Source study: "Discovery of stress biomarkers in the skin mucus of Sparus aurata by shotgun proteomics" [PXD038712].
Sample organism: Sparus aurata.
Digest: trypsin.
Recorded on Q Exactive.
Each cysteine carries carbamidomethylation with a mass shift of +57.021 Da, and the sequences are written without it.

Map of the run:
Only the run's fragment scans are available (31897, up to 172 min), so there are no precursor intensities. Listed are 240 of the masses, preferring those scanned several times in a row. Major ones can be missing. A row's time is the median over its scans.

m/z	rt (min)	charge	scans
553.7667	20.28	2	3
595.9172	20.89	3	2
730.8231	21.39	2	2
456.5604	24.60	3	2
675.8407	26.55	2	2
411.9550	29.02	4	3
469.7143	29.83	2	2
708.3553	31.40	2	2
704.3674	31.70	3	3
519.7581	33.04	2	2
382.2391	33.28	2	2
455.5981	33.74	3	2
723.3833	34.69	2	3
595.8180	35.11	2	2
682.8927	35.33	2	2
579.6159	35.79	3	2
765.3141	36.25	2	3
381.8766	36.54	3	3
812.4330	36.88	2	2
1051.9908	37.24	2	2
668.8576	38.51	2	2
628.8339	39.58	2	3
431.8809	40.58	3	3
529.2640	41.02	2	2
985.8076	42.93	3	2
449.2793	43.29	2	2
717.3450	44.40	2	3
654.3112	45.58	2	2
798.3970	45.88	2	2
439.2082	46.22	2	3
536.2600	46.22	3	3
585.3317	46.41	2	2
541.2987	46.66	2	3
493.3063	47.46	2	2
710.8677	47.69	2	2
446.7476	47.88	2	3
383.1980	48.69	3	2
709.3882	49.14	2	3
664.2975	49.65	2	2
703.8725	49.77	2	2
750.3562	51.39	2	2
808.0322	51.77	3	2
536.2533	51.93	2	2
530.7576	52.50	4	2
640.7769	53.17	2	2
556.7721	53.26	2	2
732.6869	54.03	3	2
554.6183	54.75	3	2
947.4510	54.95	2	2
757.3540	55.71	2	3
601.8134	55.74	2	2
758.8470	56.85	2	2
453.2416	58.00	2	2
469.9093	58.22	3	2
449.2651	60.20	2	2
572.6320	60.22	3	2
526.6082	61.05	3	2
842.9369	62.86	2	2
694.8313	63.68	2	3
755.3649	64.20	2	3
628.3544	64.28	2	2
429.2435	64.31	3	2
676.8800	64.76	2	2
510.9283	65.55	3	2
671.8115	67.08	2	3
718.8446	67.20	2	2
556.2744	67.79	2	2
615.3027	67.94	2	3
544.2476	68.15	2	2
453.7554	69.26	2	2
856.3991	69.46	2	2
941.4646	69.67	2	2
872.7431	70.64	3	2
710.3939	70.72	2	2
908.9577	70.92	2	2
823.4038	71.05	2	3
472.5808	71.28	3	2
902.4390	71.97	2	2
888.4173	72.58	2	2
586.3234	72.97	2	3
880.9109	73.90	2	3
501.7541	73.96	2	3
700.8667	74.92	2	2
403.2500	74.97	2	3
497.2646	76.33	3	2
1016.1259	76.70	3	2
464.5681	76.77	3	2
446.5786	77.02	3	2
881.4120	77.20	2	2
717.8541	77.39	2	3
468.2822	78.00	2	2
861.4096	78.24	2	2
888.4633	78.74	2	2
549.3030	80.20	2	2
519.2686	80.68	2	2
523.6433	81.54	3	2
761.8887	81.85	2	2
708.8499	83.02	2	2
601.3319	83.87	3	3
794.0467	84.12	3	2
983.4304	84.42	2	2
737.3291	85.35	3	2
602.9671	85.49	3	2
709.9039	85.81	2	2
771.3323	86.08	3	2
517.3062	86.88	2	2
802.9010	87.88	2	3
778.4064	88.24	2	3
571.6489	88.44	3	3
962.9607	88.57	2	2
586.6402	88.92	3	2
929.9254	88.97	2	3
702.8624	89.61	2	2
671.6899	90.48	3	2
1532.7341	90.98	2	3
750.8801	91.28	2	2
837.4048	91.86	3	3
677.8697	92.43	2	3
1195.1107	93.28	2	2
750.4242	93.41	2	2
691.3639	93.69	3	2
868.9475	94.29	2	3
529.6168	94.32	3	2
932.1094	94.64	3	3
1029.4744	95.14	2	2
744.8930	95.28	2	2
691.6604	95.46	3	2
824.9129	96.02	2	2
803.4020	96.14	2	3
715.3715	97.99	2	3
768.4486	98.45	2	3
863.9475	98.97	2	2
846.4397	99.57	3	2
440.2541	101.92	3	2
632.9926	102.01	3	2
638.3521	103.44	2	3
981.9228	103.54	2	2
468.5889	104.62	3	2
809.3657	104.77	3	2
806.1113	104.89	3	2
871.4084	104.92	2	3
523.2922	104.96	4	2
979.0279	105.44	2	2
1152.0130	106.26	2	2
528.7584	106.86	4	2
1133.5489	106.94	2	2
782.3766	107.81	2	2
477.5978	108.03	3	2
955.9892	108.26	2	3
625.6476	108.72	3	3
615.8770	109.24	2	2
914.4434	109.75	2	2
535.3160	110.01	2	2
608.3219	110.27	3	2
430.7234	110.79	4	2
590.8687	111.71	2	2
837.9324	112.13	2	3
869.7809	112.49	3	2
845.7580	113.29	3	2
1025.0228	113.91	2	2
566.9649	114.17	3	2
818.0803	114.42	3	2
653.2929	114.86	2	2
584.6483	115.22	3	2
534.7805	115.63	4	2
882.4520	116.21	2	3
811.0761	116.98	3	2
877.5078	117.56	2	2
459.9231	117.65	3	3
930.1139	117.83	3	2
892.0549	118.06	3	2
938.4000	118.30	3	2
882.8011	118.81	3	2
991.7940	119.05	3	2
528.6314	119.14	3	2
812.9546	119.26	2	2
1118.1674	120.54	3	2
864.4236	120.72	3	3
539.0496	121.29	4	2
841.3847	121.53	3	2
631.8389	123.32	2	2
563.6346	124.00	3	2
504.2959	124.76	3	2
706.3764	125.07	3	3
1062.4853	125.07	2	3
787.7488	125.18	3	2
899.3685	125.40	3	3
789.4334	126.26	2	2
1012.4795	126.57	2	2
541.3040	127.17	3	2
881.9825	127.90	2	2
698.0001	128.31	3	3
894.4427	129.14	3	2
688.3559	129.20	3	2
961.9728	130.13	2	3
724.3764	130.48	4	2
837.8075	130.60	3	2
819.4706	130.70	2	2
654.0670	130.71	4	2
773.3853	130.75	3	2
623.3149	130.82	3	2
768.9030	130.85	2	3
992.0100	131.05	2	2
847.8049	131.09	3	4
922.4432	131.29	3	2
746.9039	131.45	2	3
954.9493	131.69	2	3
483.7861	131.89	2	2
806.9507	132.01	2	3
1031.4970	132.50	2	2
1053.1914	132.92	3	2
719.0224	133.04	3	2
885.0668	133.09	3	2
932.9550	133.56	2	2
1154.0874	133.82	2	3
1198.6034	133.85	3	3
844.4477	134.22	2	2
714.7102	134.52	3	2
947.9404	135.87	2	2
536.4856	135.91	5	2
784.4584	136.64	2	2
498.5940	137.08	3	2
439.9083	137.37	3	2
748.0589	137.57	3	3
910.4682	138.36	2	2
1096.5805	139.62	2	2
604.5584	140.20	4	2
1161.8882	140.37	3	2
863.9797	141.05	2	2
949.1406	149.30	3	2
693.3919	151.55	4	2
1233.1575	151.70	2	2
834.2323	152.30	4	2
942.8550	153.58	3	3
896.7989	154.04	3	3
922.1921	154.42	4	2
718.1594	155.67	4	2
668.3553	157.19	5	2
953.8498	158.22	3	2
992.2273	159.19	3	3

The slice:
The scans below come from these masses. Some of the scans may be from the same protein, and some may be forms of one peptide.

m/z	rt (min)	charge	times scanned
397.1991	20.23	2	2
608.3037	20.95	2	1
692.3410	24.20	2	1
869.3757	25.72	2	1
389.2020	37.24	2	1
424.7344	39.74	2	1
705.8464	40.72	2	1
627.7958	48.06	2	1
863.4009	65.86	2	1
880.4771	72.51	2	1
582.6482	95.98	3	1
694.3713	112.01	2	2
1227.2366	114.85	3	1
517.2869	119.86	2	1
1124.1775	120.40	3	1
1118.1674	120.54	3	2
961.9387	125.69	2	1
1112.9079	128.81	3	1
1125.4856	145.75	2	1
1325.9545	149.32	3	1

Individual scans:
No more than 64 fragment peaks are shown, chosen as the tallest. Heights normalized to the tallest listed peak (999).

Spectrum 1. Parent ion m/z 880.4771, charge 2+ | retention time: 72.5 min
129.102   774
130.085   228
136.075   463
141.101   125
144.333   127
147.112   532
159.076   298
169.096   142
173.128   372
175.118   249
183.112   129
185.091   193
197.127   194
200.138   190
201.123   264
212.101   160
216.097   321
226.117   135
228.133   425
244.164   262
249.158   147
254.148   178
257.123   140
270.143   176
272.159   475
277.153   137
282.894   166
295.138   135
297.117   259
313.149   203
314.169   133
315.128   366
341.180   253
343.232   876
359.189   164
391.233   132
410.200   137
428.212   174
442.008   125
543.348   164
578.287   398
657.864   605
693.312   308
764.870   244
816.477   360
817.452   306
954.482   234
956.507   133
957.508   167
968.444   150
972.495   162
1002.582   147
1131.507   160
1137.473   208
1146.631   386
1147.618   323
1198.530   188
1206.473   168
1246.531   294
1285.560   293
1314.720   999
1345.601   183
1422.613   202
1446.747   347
Plausible peptides:
1. SALSSPAGSSVSSVTVPVK: secure, 99%
Protein: Synaptotagmin-like protein 4 (SYTL4, A0A671W341)
Peak identities:
y1-H2O+: 129.102
y1-NH3+: 130.085
y1+: 147.112
b2+: 159.076
internal AGS: 216.097
internal PAG: 226.117
a3+: 244.164
b3-H2O+: 254.148
b3+: 272.159
internal SPAG: 313.149
b4-H2O+: 341.180
y3+: 343.232
b4+: 359.189
b5-H2O+: 428.212
y5+: 543.348
y14++: 657.864
y8+: 816.477
y10+: 1002.582
y12+: 1146.631
y14+: 1314.720
Apparently also in the isolation window: GGIAAYNMGDGNVHSYENVDGSTTGR (3+), giving y1+ 175.118, b3+ 228.133, y6+ 578.287, y7+ 693.312, y11+ 1198.530, y12+ 1285.560, y13+ 1422.613

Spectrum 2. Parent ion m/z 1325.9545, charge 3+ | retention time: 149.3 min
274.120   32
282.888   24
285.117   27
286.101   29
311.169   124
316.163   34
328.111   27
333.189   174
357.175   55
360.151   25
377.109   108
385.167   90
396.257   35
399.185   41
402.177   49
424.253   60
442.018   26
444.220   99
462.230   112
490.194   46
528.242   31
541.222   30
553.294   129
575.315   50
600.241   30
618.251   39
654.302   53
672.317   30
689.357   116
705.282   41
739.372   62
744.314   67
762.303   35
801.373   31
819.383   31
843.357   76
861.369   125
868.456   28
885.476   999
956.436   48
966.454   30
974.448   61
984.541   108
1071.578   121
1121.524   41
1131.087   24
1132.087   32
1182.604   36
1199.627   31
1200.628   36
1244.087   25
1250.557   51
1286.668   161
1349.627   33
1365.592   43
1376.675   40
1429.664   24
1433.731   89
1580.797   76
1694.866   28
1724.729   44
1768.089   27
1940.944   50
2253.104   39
Plausible peptides:
1. SECLQSGVLFEDPDFPATDSSLFFSQSVPVNIEWK: secure, 99%
Protein: Calpain 9 (CAPN9, A0A671TLG5)
Peak identities:
internal CL: 274.120
internal PVN: 311.169
y2-NH3+: 316.163
internal DPD: 328.111
y2+: 333.189
internal NIE: 357.175
internal PDF: 360.151
b3+: 377.109
internal PATD: 385.167
internal CLQ: 402.177
internal PVNI: 424.253
y3-H2O+: 444.220
y3+: 462.230
b4+: 490.194
internal PDFPA: 528.242
internal PVNIE: 553.294
y4+: 575.315
b5-H2O+: 600.241
b5+: 618.251
y5+: 689.357
b6+: 705.282
internal PVNIEW: 739.372
b7+: 762.303
b8-H2O+: 843.357
b8+: 861.369
y7-NH3+: 868.456
y7+: 885.476
b9-H2O+: 956.436
b9+: 974.448
y8+: 984.541
y9+: 1071.578
b10+: 1121.524
y10-NH3+: 1182.604
y10+: 1199.627
y10+ M+1: 1200.628
b11+: 1250.557
y11+: 1286.668
b12+: 1365.592
y12+: 1433.731
y13+: 1580.797
b15+: 1724.729

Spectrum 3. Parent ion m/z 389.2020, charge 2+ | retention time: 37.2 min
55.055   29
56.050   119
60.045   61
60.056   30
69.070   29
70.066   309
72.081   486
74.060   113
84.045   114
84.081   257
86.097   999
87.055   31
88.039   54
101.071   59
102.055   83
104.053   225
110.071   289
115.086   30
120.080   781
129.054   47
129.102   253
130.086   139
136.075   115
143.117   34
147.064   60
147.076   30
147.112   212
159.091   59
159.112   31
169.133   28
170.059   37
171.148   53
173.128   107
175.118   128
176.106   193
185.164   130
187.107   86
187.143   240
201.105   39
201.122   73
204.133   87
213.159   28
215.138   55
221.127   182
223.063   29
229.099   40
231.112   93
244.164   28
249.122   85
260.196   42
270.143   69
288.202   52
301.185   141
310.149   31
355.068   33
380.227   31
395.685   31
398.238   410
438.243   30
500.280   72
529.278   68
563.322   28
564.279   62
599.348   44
Plausible peptides:
1. FTMPPGK: secure, 99%
Protein: Calpain 9 (CAPN9, A0A671TLG5)
Peak identities:
imm. P: 70.066
imm. T: 74.060
imm. K-NH3: 84.081
imm. M: 104.053
imm. F: 120.080
y1-H2O+: 129.102
y1-NH3+: 130.086
y1+: 147.112
y2-NH3+: 187.107
y2+: 204.133
a2+: 221.127
b2-H2O+: 231.112
b2+: 249.122
y3+: 301.185
y4-H2O+: 380.227
y4+: 398.238
y5+: 529.278

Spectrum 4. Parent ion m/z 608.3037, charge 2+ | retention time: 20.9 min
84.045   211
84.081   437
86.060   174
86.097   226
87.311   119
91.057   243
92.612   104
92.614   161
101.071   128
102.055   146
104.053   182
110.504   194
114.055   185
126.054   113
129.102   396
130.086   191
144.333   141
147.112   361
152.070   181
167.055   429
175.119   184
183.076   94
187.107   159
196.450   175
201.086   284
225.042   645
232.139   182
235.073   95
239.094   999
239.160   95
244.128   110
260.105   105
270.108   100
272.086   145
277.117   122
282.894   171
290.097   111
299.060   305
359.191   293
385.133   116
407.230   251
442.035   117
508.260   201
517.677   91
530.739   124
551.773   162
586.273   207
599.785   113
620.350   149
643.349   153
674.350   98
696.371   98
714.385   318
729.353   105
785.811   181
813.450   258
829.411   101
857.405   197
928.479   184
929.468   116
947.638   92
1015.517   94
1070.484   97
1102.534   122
Plausible peptides:
1. [+42.0106]-ASSDVARQPDK: secure, 99%
Protein: Septin (SEPTIN10, A0A671WK05)
Peak identities:
imm. Q-NH3: 84.045
imm. K-NH3: 84.081
a1+: 86.060
imm. Q: 101.071
b1+: 114.055
y1-H2O+: 129.102
y1-NH3+: 130.086
y1+: 147.112
b2-H2O+: 183.076
b2+: 201.086
y2-H2O+: 244.128
b3-H2O+: 270.108
internal SSD-H2O: 272.086
internal SSD: 290.097
y3+: 359.191
b4-H2O+: 385.133
y7++: 407.230
y9++: 508.260
y10++: 551.773
prec-NH3++: 599.785
y5+: 643.349
y6-H2O+: 696.371
y6+: 714.385
b7+: 729.353
y7+: 813.450
a8+: 829.411
b8+: 857.405
y8+: 928.479
y9+: 1015.517
y10+: 1102.534

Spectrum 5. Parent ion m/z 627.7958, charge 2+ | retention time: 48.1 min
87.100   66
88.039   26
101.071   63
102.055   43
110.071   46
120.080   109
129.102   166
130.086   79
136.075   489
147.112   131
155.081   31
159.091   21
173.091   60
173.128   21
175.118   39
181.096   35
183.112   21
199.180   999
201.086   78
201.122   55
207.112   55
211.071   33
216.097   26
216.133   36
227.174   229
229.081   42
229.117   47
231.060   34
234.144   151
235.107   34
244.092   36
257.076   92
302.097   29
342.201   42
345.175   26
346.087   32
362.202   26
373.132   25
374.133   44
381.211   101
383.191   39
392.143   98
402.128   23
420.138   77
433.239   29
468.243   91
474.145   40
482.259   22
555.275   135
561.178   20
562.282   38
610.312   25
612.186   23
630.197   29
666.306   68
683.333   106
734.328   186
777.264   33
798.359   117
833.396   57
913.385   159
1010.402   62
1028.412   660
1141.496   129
Plausible peptides:
1. LLDDDQSSFSK: secure, 99%
Protein: Septin (SEPTIN10, A0A671WK05)
Peak identities:
imm. D: 88.039
imm. Q: 101.071
imm. F: 120.080
y1-H2O+: 129.102
y1-NH3+: 130.086
y1+: 147.112
a2+: 199.180
internal LD-CO: 201.122
internal SF-CO: 207.112
internal QS: 216.097
y2-H2O+: 216.133
b2+: 227.174
internal LD: 229.117
internal DD: 231.060
y2+: 234.144
internal SF: 235.107
internal DQ: 244.092
b3+: 342.201
internal DDD: 346.087
y3+: 381.211
y4+: 468.243
internal DDDQ: 474.145
y5+: 555.275
y6-NH3+: 666.306
y6+: 683.333
y7+: 798.359
y8+: 913.385
y9-H2O+: 1010.402
y9+: 1028.412
y10+: 1141.496

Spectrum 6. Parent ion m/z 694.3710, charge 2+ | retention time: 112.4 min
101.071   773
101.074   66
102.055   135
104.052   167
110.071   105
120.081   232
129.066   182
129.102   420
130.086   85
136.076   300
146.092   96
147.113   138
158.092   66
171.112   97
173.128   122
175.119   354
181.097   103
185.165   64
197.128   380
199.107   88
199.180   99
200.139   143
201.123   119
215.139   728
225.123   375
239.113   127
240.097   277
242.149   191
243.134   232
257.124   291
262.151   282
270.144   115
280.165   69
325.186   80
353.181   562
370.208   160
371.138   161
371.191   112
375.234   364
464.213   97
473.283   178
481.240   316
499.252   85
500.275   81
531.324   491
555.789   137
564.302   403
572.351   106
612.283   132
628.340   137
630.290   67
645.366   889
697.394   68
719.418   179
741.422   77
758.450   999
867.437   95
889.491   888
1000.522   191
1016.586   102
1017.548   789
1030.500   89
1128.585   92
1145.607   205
Plausible peptides:
1. ELQQMLNGVLSR: secure, 99%
Protein: Calpain 9 (CAPN9, A0A671TLG5)
Peak identities:
imm. Q: 101.071
a1+: 102.055
imm. M: 104.052
y1-NH3+: 158.092
internal LS-CO: 173.128
y1+: 175.119
internal LS: 201.123
a2+: 215.139
b2-H2O+: 225.123
internal LQ: 242.149
b2+: 243.134
internal QQ: 257.124
y2+: 262.151
b3-H2O+: 353.181
internal LQQ: 370.208
b3+: 371.191
y3+: 375.234
b4-H2O+: 481.240
b4+: 499.252
y9-H2O++: 500.275
y5+: 531.324
y10-H2O++: 564.302
b5-H2O+: 612.283
y6-NH3+: 628.340
b5+: 630.290
y6+: 645.366
y7-NH3+: 741.422
y7+: 758.450
y8+: 889.491
y9-NH3+: 1000.522
y9+: 1017.548
y10-NH3+: 1128.585
y10+: 1145.607

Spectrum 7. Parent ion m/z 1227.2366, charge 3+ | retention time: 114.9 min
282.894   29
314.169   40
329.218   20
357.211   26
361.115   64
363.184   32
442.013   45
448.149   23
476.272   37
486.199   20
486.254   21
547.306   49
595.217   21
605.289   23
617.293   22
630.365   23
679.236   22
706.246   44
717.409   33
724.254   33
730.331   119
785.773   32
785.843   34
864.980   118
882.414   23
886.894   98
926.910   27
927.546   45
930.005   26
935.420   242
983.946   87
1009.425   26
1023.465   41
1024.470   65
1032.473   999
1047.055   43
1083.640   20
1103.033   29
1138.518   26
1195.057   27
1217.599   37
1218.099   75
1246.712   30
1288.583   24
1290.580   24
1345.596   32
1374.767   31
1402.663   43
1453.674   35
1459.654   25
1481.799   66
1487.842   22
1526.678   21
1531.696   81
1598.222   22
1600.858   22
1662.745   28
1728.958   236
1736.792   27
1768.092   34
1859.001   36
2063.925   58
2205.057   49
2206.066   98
Plausible peptides:
1. ATALEMGTTIDADLPDPPPPSEPEEESEEERGLR with an M+1 precursor: probable, 90%
Protein: Calpain 9 (CAPN9, A0A671TLG5)
Peak identities:
internal ALE: 314.169
a4+: 329.218
b4+: 357.211
b5+: 486.254
internal PPPPSE: 605.289
b6+: 617.293
y5+: 630.365
y12++: 730.331
y13-H2O++: 785.843
y15++: 886.894
y16-NH3++: 926.910
y16++: 935.420
y17++: 983.946
y18-H2O++: 1023.465
y18++: 1032.473
y20++: 1138.518
y21++: 1195.057
b13+: 1290.580
y24++: 1345.596
y12+: 1459.654
y28++: 1531.696
y18+: 2063.925

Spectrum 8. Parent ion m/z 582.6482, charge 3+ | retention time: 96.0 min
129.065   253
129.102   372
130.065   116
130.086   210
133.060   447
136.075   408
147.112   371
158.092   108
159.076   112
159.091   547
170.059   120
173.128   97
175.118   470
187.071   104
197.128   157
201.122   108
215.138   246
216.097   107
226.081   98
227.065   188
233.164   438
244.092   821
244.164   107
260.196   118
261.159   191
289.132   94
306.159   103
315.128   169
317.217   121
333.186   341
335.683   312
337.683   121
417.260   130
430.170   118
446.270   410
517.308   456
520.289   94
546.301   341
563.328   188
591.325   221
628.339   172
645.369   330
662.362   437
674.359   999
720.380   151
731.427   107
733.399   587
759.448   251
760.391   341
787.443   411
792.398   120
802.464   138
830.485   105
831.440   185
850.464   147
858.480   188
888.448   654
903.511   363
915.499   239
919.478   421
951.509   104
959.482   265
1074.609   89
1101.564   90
Plausible peptides:
1. RLFEQLAGADQAISAR: secure, 99%
Protein: Calpain 9 (CAPN9, A0A671TLG5)
Peak identities:
y1-NH3+: 158.092
y1+: 175.118
internal ADQ: 315.128
y3+: 333.186
b5++: 337.683
b3+: 417.260
y4+: 446.270
y5+: 517.308
b4+: 546.301
y6-NH3+: 628.339
y6+: 645.369
b5+: 674.359
a6+: 759.448
y7+: 760.391
b6+: 787.443
a7+: 830.485
b7+: 858.480
y9+: 888.448
b8+: 915.499
y10+: 959.482
b10+: 1101.564
Apparently also in the isolation window: DQWAAAMTLR (2+), giving b2+ 244.092, b3+ 430.170, y4+ 520.289, y5+ 591.325, y6+ 662.362, y7+ 733.399, y8+ 919.478

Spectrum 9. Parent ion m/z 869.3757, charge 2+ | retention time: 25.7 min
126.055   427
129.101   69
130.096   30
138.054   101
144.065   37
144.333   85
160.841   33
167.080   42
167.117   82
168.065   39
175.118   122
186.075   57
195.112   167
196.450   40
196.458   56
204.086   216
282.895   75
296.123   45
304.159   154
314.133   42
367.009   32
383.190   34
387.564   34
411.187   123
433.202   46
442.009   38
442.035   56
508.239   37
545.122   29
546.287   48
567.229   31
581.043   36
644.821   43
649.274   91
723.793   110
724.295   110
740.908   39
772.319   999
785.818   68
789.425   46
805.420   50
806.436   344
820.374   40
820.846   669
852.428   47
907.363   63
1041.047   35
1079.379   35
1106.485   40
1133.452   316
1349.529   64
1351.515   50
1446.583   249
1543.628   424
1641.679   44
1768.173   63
Plausible peptides:
1. PPPPSEPEEESEEER: secure, 99%
Protein: Calpain 9 (CAPN9, A0A671TLG5)
Peak identities:
a2+: 167.117
y1+: 175.118
b2+: 195.112
internal PSE-H2O: 296.123
y2+: 304.159
internal PSE: 314.133
internal PPSE: 411.187
y3+: 433.202
internal PPPSE: 508.239
y9++: 567.229
y5+: 649.274
y12++: 723.793
y12++ M+1: 724.295
y13++: 772.319
y14++: 820.846
y7+: 907.363
y9+: 1133.452
y11+: 1349.529
y12+: 1446.583
y13+: 1543.628

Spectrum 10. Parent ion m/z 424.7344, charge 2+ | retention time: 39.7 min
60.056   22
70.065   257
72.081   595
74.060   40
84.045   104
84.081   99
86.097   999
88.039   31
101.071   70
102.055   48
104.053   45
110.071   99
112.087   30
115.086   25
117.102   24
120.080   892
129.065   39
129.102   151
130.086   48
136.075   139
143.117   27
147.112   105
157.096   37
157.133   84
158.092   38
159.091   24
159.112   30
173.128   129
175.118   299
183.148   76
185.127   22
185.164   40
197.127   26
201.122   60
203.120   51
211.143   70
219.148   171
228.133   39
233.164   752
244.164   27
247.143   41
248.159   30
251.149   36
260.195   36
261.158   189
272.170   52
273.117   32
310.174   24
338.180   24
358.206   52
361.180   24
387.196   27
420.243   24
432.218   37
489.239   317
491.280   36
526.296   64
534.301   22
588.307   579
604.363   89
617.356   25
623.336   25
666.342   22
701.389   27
Plausible peptides:
1. FIVGAADR: secure, 99%
Protein: Calpain 9 (CAPN9, A0A671TLG5)
Peak identities:
imm. V: 72.081
imm. L/I: 86.097
imm. D: 88.039
internal GA-CO: 101.071
imm. R-NH3: 112.087
imm. F: 120.080
internal GA: 129.065
internal VG-CO: 129.102
internal VG: 157.096
y1-NH3+: 158.092
y1+: 175.118
internal VGA: 228.133
a2+: 233.164
b2+: 261.158
y2-NH3+: 273.117
y3+: 361.180
y4+: 432.218
y5+: 489.239
y6+: 588.307
y7+: 701.389

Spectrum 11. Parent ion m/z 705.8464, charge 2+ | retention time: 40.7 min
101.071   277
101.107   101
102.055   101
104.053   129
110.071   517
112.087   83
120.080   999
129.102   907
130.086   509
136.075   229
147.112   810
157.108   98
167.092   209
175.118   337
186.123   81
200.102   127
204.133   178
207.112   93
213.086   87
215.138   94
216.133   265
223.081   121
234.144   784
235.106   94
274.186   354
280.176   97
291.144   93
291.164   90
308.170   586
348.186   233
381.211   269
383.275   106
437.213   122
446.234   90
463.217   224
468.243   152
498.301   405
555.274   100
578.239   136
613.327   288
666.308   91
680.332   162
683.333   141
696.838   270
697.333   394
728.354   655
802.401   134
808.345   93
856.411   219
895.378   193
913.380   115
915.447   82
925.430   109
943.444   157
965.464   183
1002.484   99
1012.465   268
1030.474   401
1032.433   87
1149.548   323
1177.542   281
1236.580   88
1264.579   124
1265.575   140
Against scan 5, the neutral mass is about 156.10 Da heavier. Shared peaks include that scan's y1+, y2+, y3+, y4+, y5+, y6+ and y8+. Moved by the same mass: scan 5's b2+ to 383.275 (b3+ here), b3+ to 498.301 (b4+ here).
Plausible peptides:
1. RLLDDDQSSFSK: secure, 99%
Protein: Septin (SEPTIN10, A0A671WK05)
Peak identities:
imm. Q: 101.071
imm. K: 101.107
imm. R-NH3: 112.087
imm. F: 120.080
y1-H2O+: 129.102
y1-NH3+: 130.086
y1+: 147.112
internal SF-CO: 207.112
y2-H2O+: 216.133
y2+: 234.144
internal SF: 235.106
y3+: 381.211
b3+: 383.275
b8-H2O++: 463.217
y4+: 468.243
b4+: 498.301
y5+: 555.274
b5+: 613.327
y6-NH3+: 666.308
y6+: 683.333
prec-H2O++: 696.838
prec-NH3++: 697.333
b6+: 728.354
b7+: 856.411
y8-H2O+: 895.378
y8+: 913.380
a8+: 915.447
b8-H2O+: 925.430
b8+: 943.444
a9+: 1002.484
b9-H2O+: 1012.465
b9+: 1030.474
a10+: 1149.548
b10+: 1177.542
a11+: 1236.580
b11+: 1264.579
b11+ M+1: 1265.575

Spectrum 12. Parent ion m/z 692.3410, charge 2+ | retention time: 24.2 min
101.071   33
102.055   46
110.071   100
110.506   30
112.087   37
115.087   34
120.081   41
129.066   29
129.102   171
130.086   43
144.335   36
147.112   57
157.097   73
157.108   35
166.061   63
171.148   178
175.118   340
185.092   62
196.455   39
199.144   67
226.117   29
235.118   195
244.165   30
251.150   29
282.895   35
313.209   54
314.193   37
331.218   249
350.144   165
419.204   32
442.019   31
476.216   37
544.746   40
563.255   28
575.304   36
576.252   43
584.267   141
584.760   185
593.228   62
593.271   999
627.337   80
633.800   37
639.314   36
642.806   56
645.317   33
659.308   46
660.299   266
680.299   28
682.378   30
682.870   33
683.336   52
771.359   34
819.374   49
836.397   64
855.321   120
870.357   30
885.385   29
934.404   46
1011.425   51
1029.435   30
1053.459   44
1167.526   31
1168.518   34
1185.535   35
Plausible peptides:
1. VVPHDQDFDRR: secure, 99%
Protein: Calpain 9 (CAPN9, A0A671TLG5)
Peak identities:
imm. Q: 101.071
imm. H: 110.071
imm. R-NH3: 112.087
imm. F: 120.081
y1-H2O+: 157.108
a2+: 171.148
y1+: 175.118
b2+: 199.144
internal PH: 235.118
y2-H2O+: 313.209
y2-NH3+: 314.193
y2+: 331.218
internal PHD: 350.144
internal FDR: 419.204
y7++: 476.216
y8++: 544.746
y4-H2O+: 575.304
y9-H2O++: 584.267
y9-NH3++: 584.760
internal PHDQD: 593.228
y9++: 593.271
y10-H2O++: 633.800
y10++: 642.806
b6-NH3+: 659.308
prec-H2O++: 683.336
y6-NH3+: 819.374
y6+: 836.397
y7-NH3+: 934.404
b9+: 1053.459
y9-H2O+: 1167.526
y9-NH3+: 1168.518
y9+: 1185.535

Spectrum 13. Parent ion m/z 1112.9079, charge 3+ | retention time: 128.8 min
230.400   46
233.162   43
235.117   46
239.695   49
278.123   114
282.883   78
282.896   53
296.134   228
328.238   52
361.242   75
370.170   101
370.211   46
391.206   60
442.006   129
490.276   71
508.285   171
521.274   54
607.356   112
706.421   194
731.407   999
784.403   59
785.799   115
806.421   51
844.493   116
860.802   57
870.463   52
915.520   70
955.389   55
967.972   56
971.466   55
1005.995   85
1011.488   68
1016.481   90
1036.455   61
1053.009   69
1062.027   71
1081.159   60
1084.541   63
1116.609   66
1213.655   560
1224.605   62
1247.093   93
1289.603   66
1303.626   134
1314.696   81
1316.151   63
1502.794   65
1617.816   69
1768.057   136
Plausible peptides: unidentified

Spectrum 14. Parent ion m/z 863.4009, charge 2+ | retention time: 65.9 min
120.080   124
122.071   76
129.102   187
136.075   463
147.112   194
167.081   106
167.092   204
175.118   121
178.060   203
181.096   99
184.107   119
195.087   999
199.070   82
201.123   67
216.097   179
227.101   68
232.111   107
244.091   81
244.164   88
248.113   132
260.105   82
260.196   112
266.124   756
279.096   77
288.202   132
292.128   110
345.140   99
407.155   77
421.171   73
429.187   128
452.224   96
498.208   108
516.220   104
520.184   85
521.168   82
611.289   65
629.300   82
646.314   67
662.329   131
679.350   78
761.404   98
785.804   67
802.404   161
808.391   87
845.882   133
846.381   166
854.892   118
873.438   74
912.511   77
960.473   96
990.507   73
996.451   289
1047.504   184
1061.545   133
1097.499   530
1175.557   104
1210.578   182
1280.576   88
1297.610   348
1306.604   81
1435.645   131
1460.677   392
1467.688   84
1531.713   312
Plausible peptides:
1. GHAYSITGMEQVNYR: secure, 99%
Protein: Calpain 9 (CAPN9, A0A671TLG5)
Peak identities:
imm. Y: 136.075
a2+: 167.092
y1+: 175.118
b2+: 195.087
internal SI: 201.123
b3-H2O+: 248.113
b3+: 266.124
b4+: 429.187
y3+: 452.224
b5-H2O+: 498.208
b5+: 516.220
b6-H2O+: 611.289
b6+: 629.300
y5-NH3+: 662.329
y5+: 679.350
y6+: 808.391
prec-NH3++: 854.892
y8+: 996.451
y9+: 1097.499
y10+: 1210.578
y11+: 1297.610
y12+: 1460.677
y13+: 1531.713

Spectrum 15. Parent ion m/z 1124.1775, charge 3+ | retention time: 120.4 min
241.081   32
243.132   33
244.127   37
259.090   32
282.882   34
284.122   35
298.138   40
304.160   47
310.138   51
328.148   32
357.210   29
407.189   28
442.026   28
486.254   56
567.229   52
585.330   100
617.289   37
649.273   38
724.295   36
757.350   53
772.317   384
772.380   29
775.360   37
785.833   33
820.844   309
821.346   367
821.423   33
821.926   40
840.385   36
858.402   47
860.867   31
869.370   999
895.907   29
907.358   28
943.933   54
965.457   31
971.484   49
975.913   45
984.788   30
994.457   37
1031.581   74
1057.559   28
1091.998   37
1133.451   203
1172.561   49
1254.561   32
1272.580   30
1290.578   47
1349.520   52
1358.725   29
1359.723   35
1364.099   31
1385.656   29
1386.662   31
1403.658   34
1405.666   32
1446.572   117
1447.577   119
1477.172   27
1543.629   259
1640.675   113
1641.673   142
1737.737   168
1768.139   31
Plausible peptides:
1. ATALEMGTTIDADLP[+15.9949]DPPPPSEPEEESEEER with an M+2 precursor: probable, 90%
Protein: Calpain 9 (CAPN9, A0A671TLG5)
Peak identities:
internal EE-H2O: 241.081
internal LE: 243.132
b3+: 244.127
internal EE: 259.090
y2+: 304.160
internal DPP: 310.138
b4+: 357.210
internal DPPP: 407.189
b5+: 486.254
y9++: 567.229
b6+: 617.289
y5+: 649.273
b8-H2O+: 757.350
y13++: 772.317
b8+: 775.360
y14++: 820.844
y14++ M+1: 821.346
b9-H2O+: 858.402
y15++: 869.370
y7+: 907.358
b10-H2O+: 971.484
y9+: 1133.451
b13-H2O+: 1272.580
b13+: 1290.578
y11+: 1349.520
b14-H2O+: 1385.656
b14-H2O+ M+1: 1386.662
b14+: 1403.658
y12+: 1446.572
y12+ M+1: 1447.577
y13+: 1543.629
y14+: 1640.675
y14+ M+1: 1641.673
y15+: 1737.737

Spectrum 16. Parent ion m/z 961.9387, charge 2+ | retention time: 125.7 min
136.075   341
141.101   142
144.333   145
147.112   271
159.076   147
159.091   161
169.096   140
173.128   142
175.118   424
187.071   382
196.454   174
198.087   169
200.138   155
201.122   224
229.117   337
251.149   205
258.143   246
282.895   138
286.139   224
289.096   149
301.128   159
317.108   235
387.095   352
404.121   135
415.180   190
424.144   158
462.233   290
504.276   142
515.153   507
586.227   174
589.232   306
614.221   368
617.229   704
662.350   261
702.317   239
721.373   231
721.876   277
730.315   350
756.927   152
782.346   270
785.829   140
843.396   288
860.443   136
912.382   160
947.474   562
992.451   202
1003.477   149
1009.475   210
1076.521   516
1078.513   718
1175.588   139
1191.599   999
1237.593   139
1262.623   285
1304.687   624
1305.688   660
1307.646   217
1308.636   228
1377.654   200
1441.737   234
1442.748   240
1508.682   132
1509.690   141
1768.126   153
Plausible peptides:
1. GEVEMDSVGEEVSLWEK: secure, 98%
Protein: Synaptotagmin-like protein 4 (SYTL4, A0A671W341)
Peak identities:
y1+: 147.112
a2+: 159.076
imm. W: 159.091
b2+: 187.071
a3+: 258.143
b3+: 286.139
b4+: 415.180
y3+: 462.233
y5+: 662.350
y9+: 1076.521
y10+: 1175.588
y11+: 1262.623
y12+: 1377.654
y13+: 1508.682
y13+ M+1: 1509.690

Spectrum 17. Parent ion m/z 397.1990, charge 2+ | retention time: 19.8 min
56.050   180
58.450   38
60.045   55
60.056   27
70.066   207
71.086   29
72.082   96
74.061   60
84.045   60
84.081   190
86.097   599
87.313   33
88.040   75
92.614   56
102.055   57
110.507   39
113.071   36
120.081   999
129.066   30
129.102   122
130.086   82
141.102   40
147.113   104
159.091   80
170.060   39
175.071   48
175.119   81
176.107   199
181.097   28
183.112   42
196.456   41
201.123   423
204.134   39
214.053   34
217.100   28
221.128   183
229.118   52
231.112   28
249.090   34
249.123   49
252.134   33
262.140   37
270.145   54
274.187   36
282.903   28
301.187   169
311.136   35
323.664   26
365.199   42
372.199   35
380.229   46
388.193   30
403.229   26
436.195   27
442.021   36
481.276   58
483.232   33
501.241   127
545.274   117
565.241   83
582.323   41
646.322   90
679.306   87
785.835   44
Relative to scan 3, the neutral mass is about 15.99 Da heavier. The peaks in common include scan 3's b2+, y1+, y2+ and y3+. Shifted by that mass: scan 3's y5+ to 545.274.
Plausible peptides:
1. FTM[+15.9949]PPGK: secure, 99%
Protein: Calpain 9 (CAPN9, A0A671TLG5)
Peak identities:
imm. P: 70.066
imm. T: 74.061
imm. K-NH3: 84.081
imm. F: 120.081
y1-H2O+: 129.102
y1-NH3+: 130.086
y1+: 147.113
y2+: 204.134
a2+: 221.128
b2-H2O+: 231.112
b2+: 249.123
internal PPG: 252.134
y3+: 301.187
y6++: 323.664
prec-CH4SO++: 365.199
y4-H2O+: 380.229
prec-H2O++: 388.193
y5-CH4SO+: 481.276
y5+: 545.274
y6-CH4SO+: 582.323
y6+: 646.322

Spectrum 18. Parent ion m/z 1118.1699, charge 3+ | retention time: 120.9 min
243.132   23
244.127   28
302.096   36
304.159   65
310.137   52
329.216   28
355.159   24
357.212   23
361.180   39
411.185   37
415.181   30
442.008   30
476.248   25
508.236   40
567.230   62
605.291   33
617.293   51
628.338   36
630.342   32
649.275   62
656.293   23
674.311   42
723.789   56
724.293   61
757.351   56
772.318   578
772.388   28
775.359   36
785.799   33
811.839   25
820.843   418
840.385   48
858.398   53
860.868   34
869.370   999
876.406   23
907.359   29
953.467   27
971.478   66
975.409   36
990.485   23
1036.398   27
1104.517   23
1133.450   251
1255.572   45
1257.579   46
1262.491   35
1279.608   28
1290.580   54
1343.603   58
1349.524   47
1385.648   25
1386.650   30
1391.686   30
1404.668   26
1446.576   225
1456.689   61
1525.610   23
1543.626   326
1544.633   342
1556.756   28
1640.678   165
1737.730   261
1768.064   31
Relative to scan 9, the neutral mass is about 1614.75 Da heavier. Shared peaks include scan 9's y9+, y9++, y11+, y12+, y12++, y13+, y13++ and y14++.
Plausible peptides:
1. ATALEMGTTIDADLPDPPPPSEPEEESEEER: secure, 99%
Protein: Calpain 9 (CAPN9, A0A671TLG5)
Peak identities:
internal LE: 243.132
b3+: 244.127
internal DAD: 302.096
y2+: 304.159
internal PDP: 310.137
a4+: 329.216
b4+: 357.212
internal PPSE: 411.185
internal IDAD: 415.181
internal PPPPS: 476.248
internal PPPSE: 508.236
y9++: 567.230
internal PPPPSE: 605.291
b6+: 617.293
y5+: 649.275
b7+: 674.311
y12++: 723.789
y12++ M+1: 724.293
b8-H2O+: 757.351
y13++: 772.318
b8+: 775.359
y14-H2O++: 811.839
y14++: 820.843
b9-H2O+: 858.398
y15++: 869.370
b9+: 876.406
y7+: 907.359
b10-H2O+: 971.478
y17++: 975.409
y8+: 1036.398
b11+: 1104.517
y9+: 1133.450
y10+: 1262.491
b13+: 1290.580
y11+: 1349.524
b14-H2O+: 1385.648
b14-H2O+ M+1: 1386.650
y12+: 1446.576
y13-H2O+: 1525.610
y13+: 1543.626
y13+ M+1: 1544.633
y14+: 1640.678
y15+: 1737.730

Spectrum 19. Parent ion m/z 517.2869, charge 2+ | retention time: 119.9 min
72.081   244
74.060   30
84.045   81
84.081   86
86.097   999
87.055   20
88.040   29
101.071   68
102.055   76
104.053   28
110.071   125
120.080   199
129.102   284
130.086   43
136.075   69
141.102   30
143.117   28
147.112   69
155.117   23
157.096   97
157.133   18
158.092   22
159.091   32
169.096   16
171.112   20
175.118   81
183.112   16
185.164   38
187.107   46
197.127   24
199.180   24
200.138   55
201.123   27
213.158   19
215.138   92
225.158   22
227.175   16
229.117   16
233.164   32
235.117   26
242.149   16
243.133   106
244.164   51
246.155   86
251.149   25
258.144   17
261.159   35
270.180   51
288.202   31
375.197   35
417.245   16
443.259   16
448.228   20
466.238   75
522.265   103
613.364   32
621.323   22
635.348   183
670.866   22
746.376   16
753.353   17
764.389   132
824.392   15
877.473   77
Plausible peptides:
1. GVLELFEAR: secure, 99%
Protein: ATP-dependent 6-phosphofructokinase (PFKL, A0A671Z490)
Peak identities:
imm. V: 72.081
imm. E-H2O: 84.045
imm. L/I: 86.097
imm. E: 102.055
imm. F: 120.080
a2+: 129.102
b2+: 157.096
y1-NH3+: 158.092
y1+: 175.118
internal VL-CO: 185.164
internal VL: 213.158
internal LE-CO: 215.138
internal LF-CO: 233.164
internal LE: 243.133
y2+: 246.155
internal LF: 261.159
b3+: 270.180
y3+: 375.197
y4+: 522.265
y5+: 635.348
y6-H2O+: 746.376
y6+: 764.389
y7+: 877.473

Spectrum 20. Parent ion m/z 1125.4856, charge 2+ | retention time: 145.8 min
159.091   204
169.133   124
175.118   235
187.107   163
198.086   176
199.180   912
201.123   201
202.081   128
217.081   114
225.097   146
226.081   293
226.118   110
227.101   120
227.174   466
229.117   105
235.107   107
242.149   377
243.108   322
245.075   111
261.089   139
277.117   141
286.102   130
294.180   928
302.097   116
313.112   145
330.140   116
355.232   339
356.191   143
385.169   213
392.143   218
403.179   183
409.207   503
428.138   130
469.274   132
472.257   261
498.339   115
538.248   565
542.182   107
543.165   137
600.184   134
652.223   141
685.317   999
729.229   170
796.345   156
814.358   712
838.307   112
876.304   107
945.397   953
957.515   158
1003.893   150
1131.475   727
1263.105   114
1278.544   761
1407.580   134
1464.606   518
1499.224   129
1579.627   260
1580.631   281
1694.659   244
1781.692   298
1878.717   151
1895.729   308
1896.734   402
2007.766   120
Plausible peptides:
1. ILQNSDDGEFWMEFEDFK: secure, 99%
Protein: Calpain 9 (CAPN9, A0A671TLG5)
Peak identities:
imm. W: 159.091
a2+: 199.180
internal NS: 202.081
internal ED-CO: 217.081
b2+: 227.174
internal LQ: 242.149
internal QN: 243.108
internal ED: 245.075
internal ME: 261.089
internal EF: 277.117
y2+: 294.180
internal DGE: 302.097
internal QNS: 330.140
b3+: 355.232
internal LQN: 356.191
internal FED: 392.143
y3+: 409.207
b4+: 469.274
y4+: 538.248
y5+: 685.317
y6-H2O+: 796.345
y6+: 814.358
y7+: 945.397
y16-NH3++: 1003.893
y8+: 1131.475
y9+: 1278.544
y10+: 1407.580
y11+: 1464.606
y12+: 1579.627
y12+ M+1: 1580.631
y13+: 1694.659
y14+: 1781.692
y15-NH3+: 1878.717
y15+: 1895.729
y15+ M+1: 1896.734

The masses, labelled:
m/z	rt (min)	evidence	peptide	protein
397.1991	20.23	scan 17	FTM[+15.9949]PPGK	CAPN9
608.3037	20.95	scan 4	[+42.0106]-ASSDVARQPDK	SEPTIN10
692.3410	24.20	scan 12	VVPHDQDFDRR	CAPN9
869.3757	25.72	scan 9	PPPPSEPEEESEEER	CAPN9
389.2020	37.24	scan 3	FTMPPGK	CAPN9
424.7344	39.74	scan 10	FIVGAADR	CAPN9
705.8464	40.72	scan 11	RLLDDDQSSFSK	SEPTIN10
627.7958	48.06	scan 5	LLDDDQSSFSK	SEPTIN10
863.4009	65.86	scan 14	GHAYSITGMEQVNYR	CAPN9
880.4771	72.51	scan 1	SALSSPAGSSVSSVTVPVK	SYTL4
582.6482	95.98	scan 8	RLFEQLAGADQAISAR	CAPN9
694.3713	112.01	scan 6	ELQQMLNGVLSR	CAPN9
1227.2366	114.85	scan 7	ATALEMGTTIDADLPDPPPPSEPEEESEEERGLR with an M+1 precursor	CAPN9
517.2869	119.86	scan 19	GVLELFEAR	PFKL
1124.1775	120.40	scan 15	ATALEMGTTIDADLP[+15.9949]DPPPPSEPEEESEEER with an M+2 precursor	CAPN9
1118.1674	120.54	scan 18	ATALEMGTTIDADLPDPPPPSEPEEESEEER	CAPN9
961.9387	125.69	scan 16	GEVEMDSVGEEVSLWEK	SYTL4
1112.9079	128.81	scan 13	unknown	-
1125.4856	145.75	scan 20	ILQNSDDGEFWMEFEDFK	CAPN9
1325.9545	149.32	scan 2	SECLQSGVLFEDPDFPATDSSLFFSQSVPVNIEWK	CAPN9

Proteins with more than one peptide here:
- Scans 1 and 16: 2 peptides of Synaptotagmin-like protein 4 (SYTL4, A0A671W341). These scans cover residues 246-264 and 670-686 of its 711 residues.
- Scans 2, 3, 6, 7, 8, 9, 10, 12, 14, 15, 17, 18 and 20: 11 peptides of Calpain 9 (CAPN9, A0A671TLG5). These scans cover residues 30-64, 75-82, 112-122, 249-263, 303-320, 454-460 and 486-547 of its 685 residues.
- Scans 4, 5 and 11: 3 peptides of Septin (SEPTIN10, A0A671WK05). These scans cover residues 2-12 and 387-398 of its 431 residues.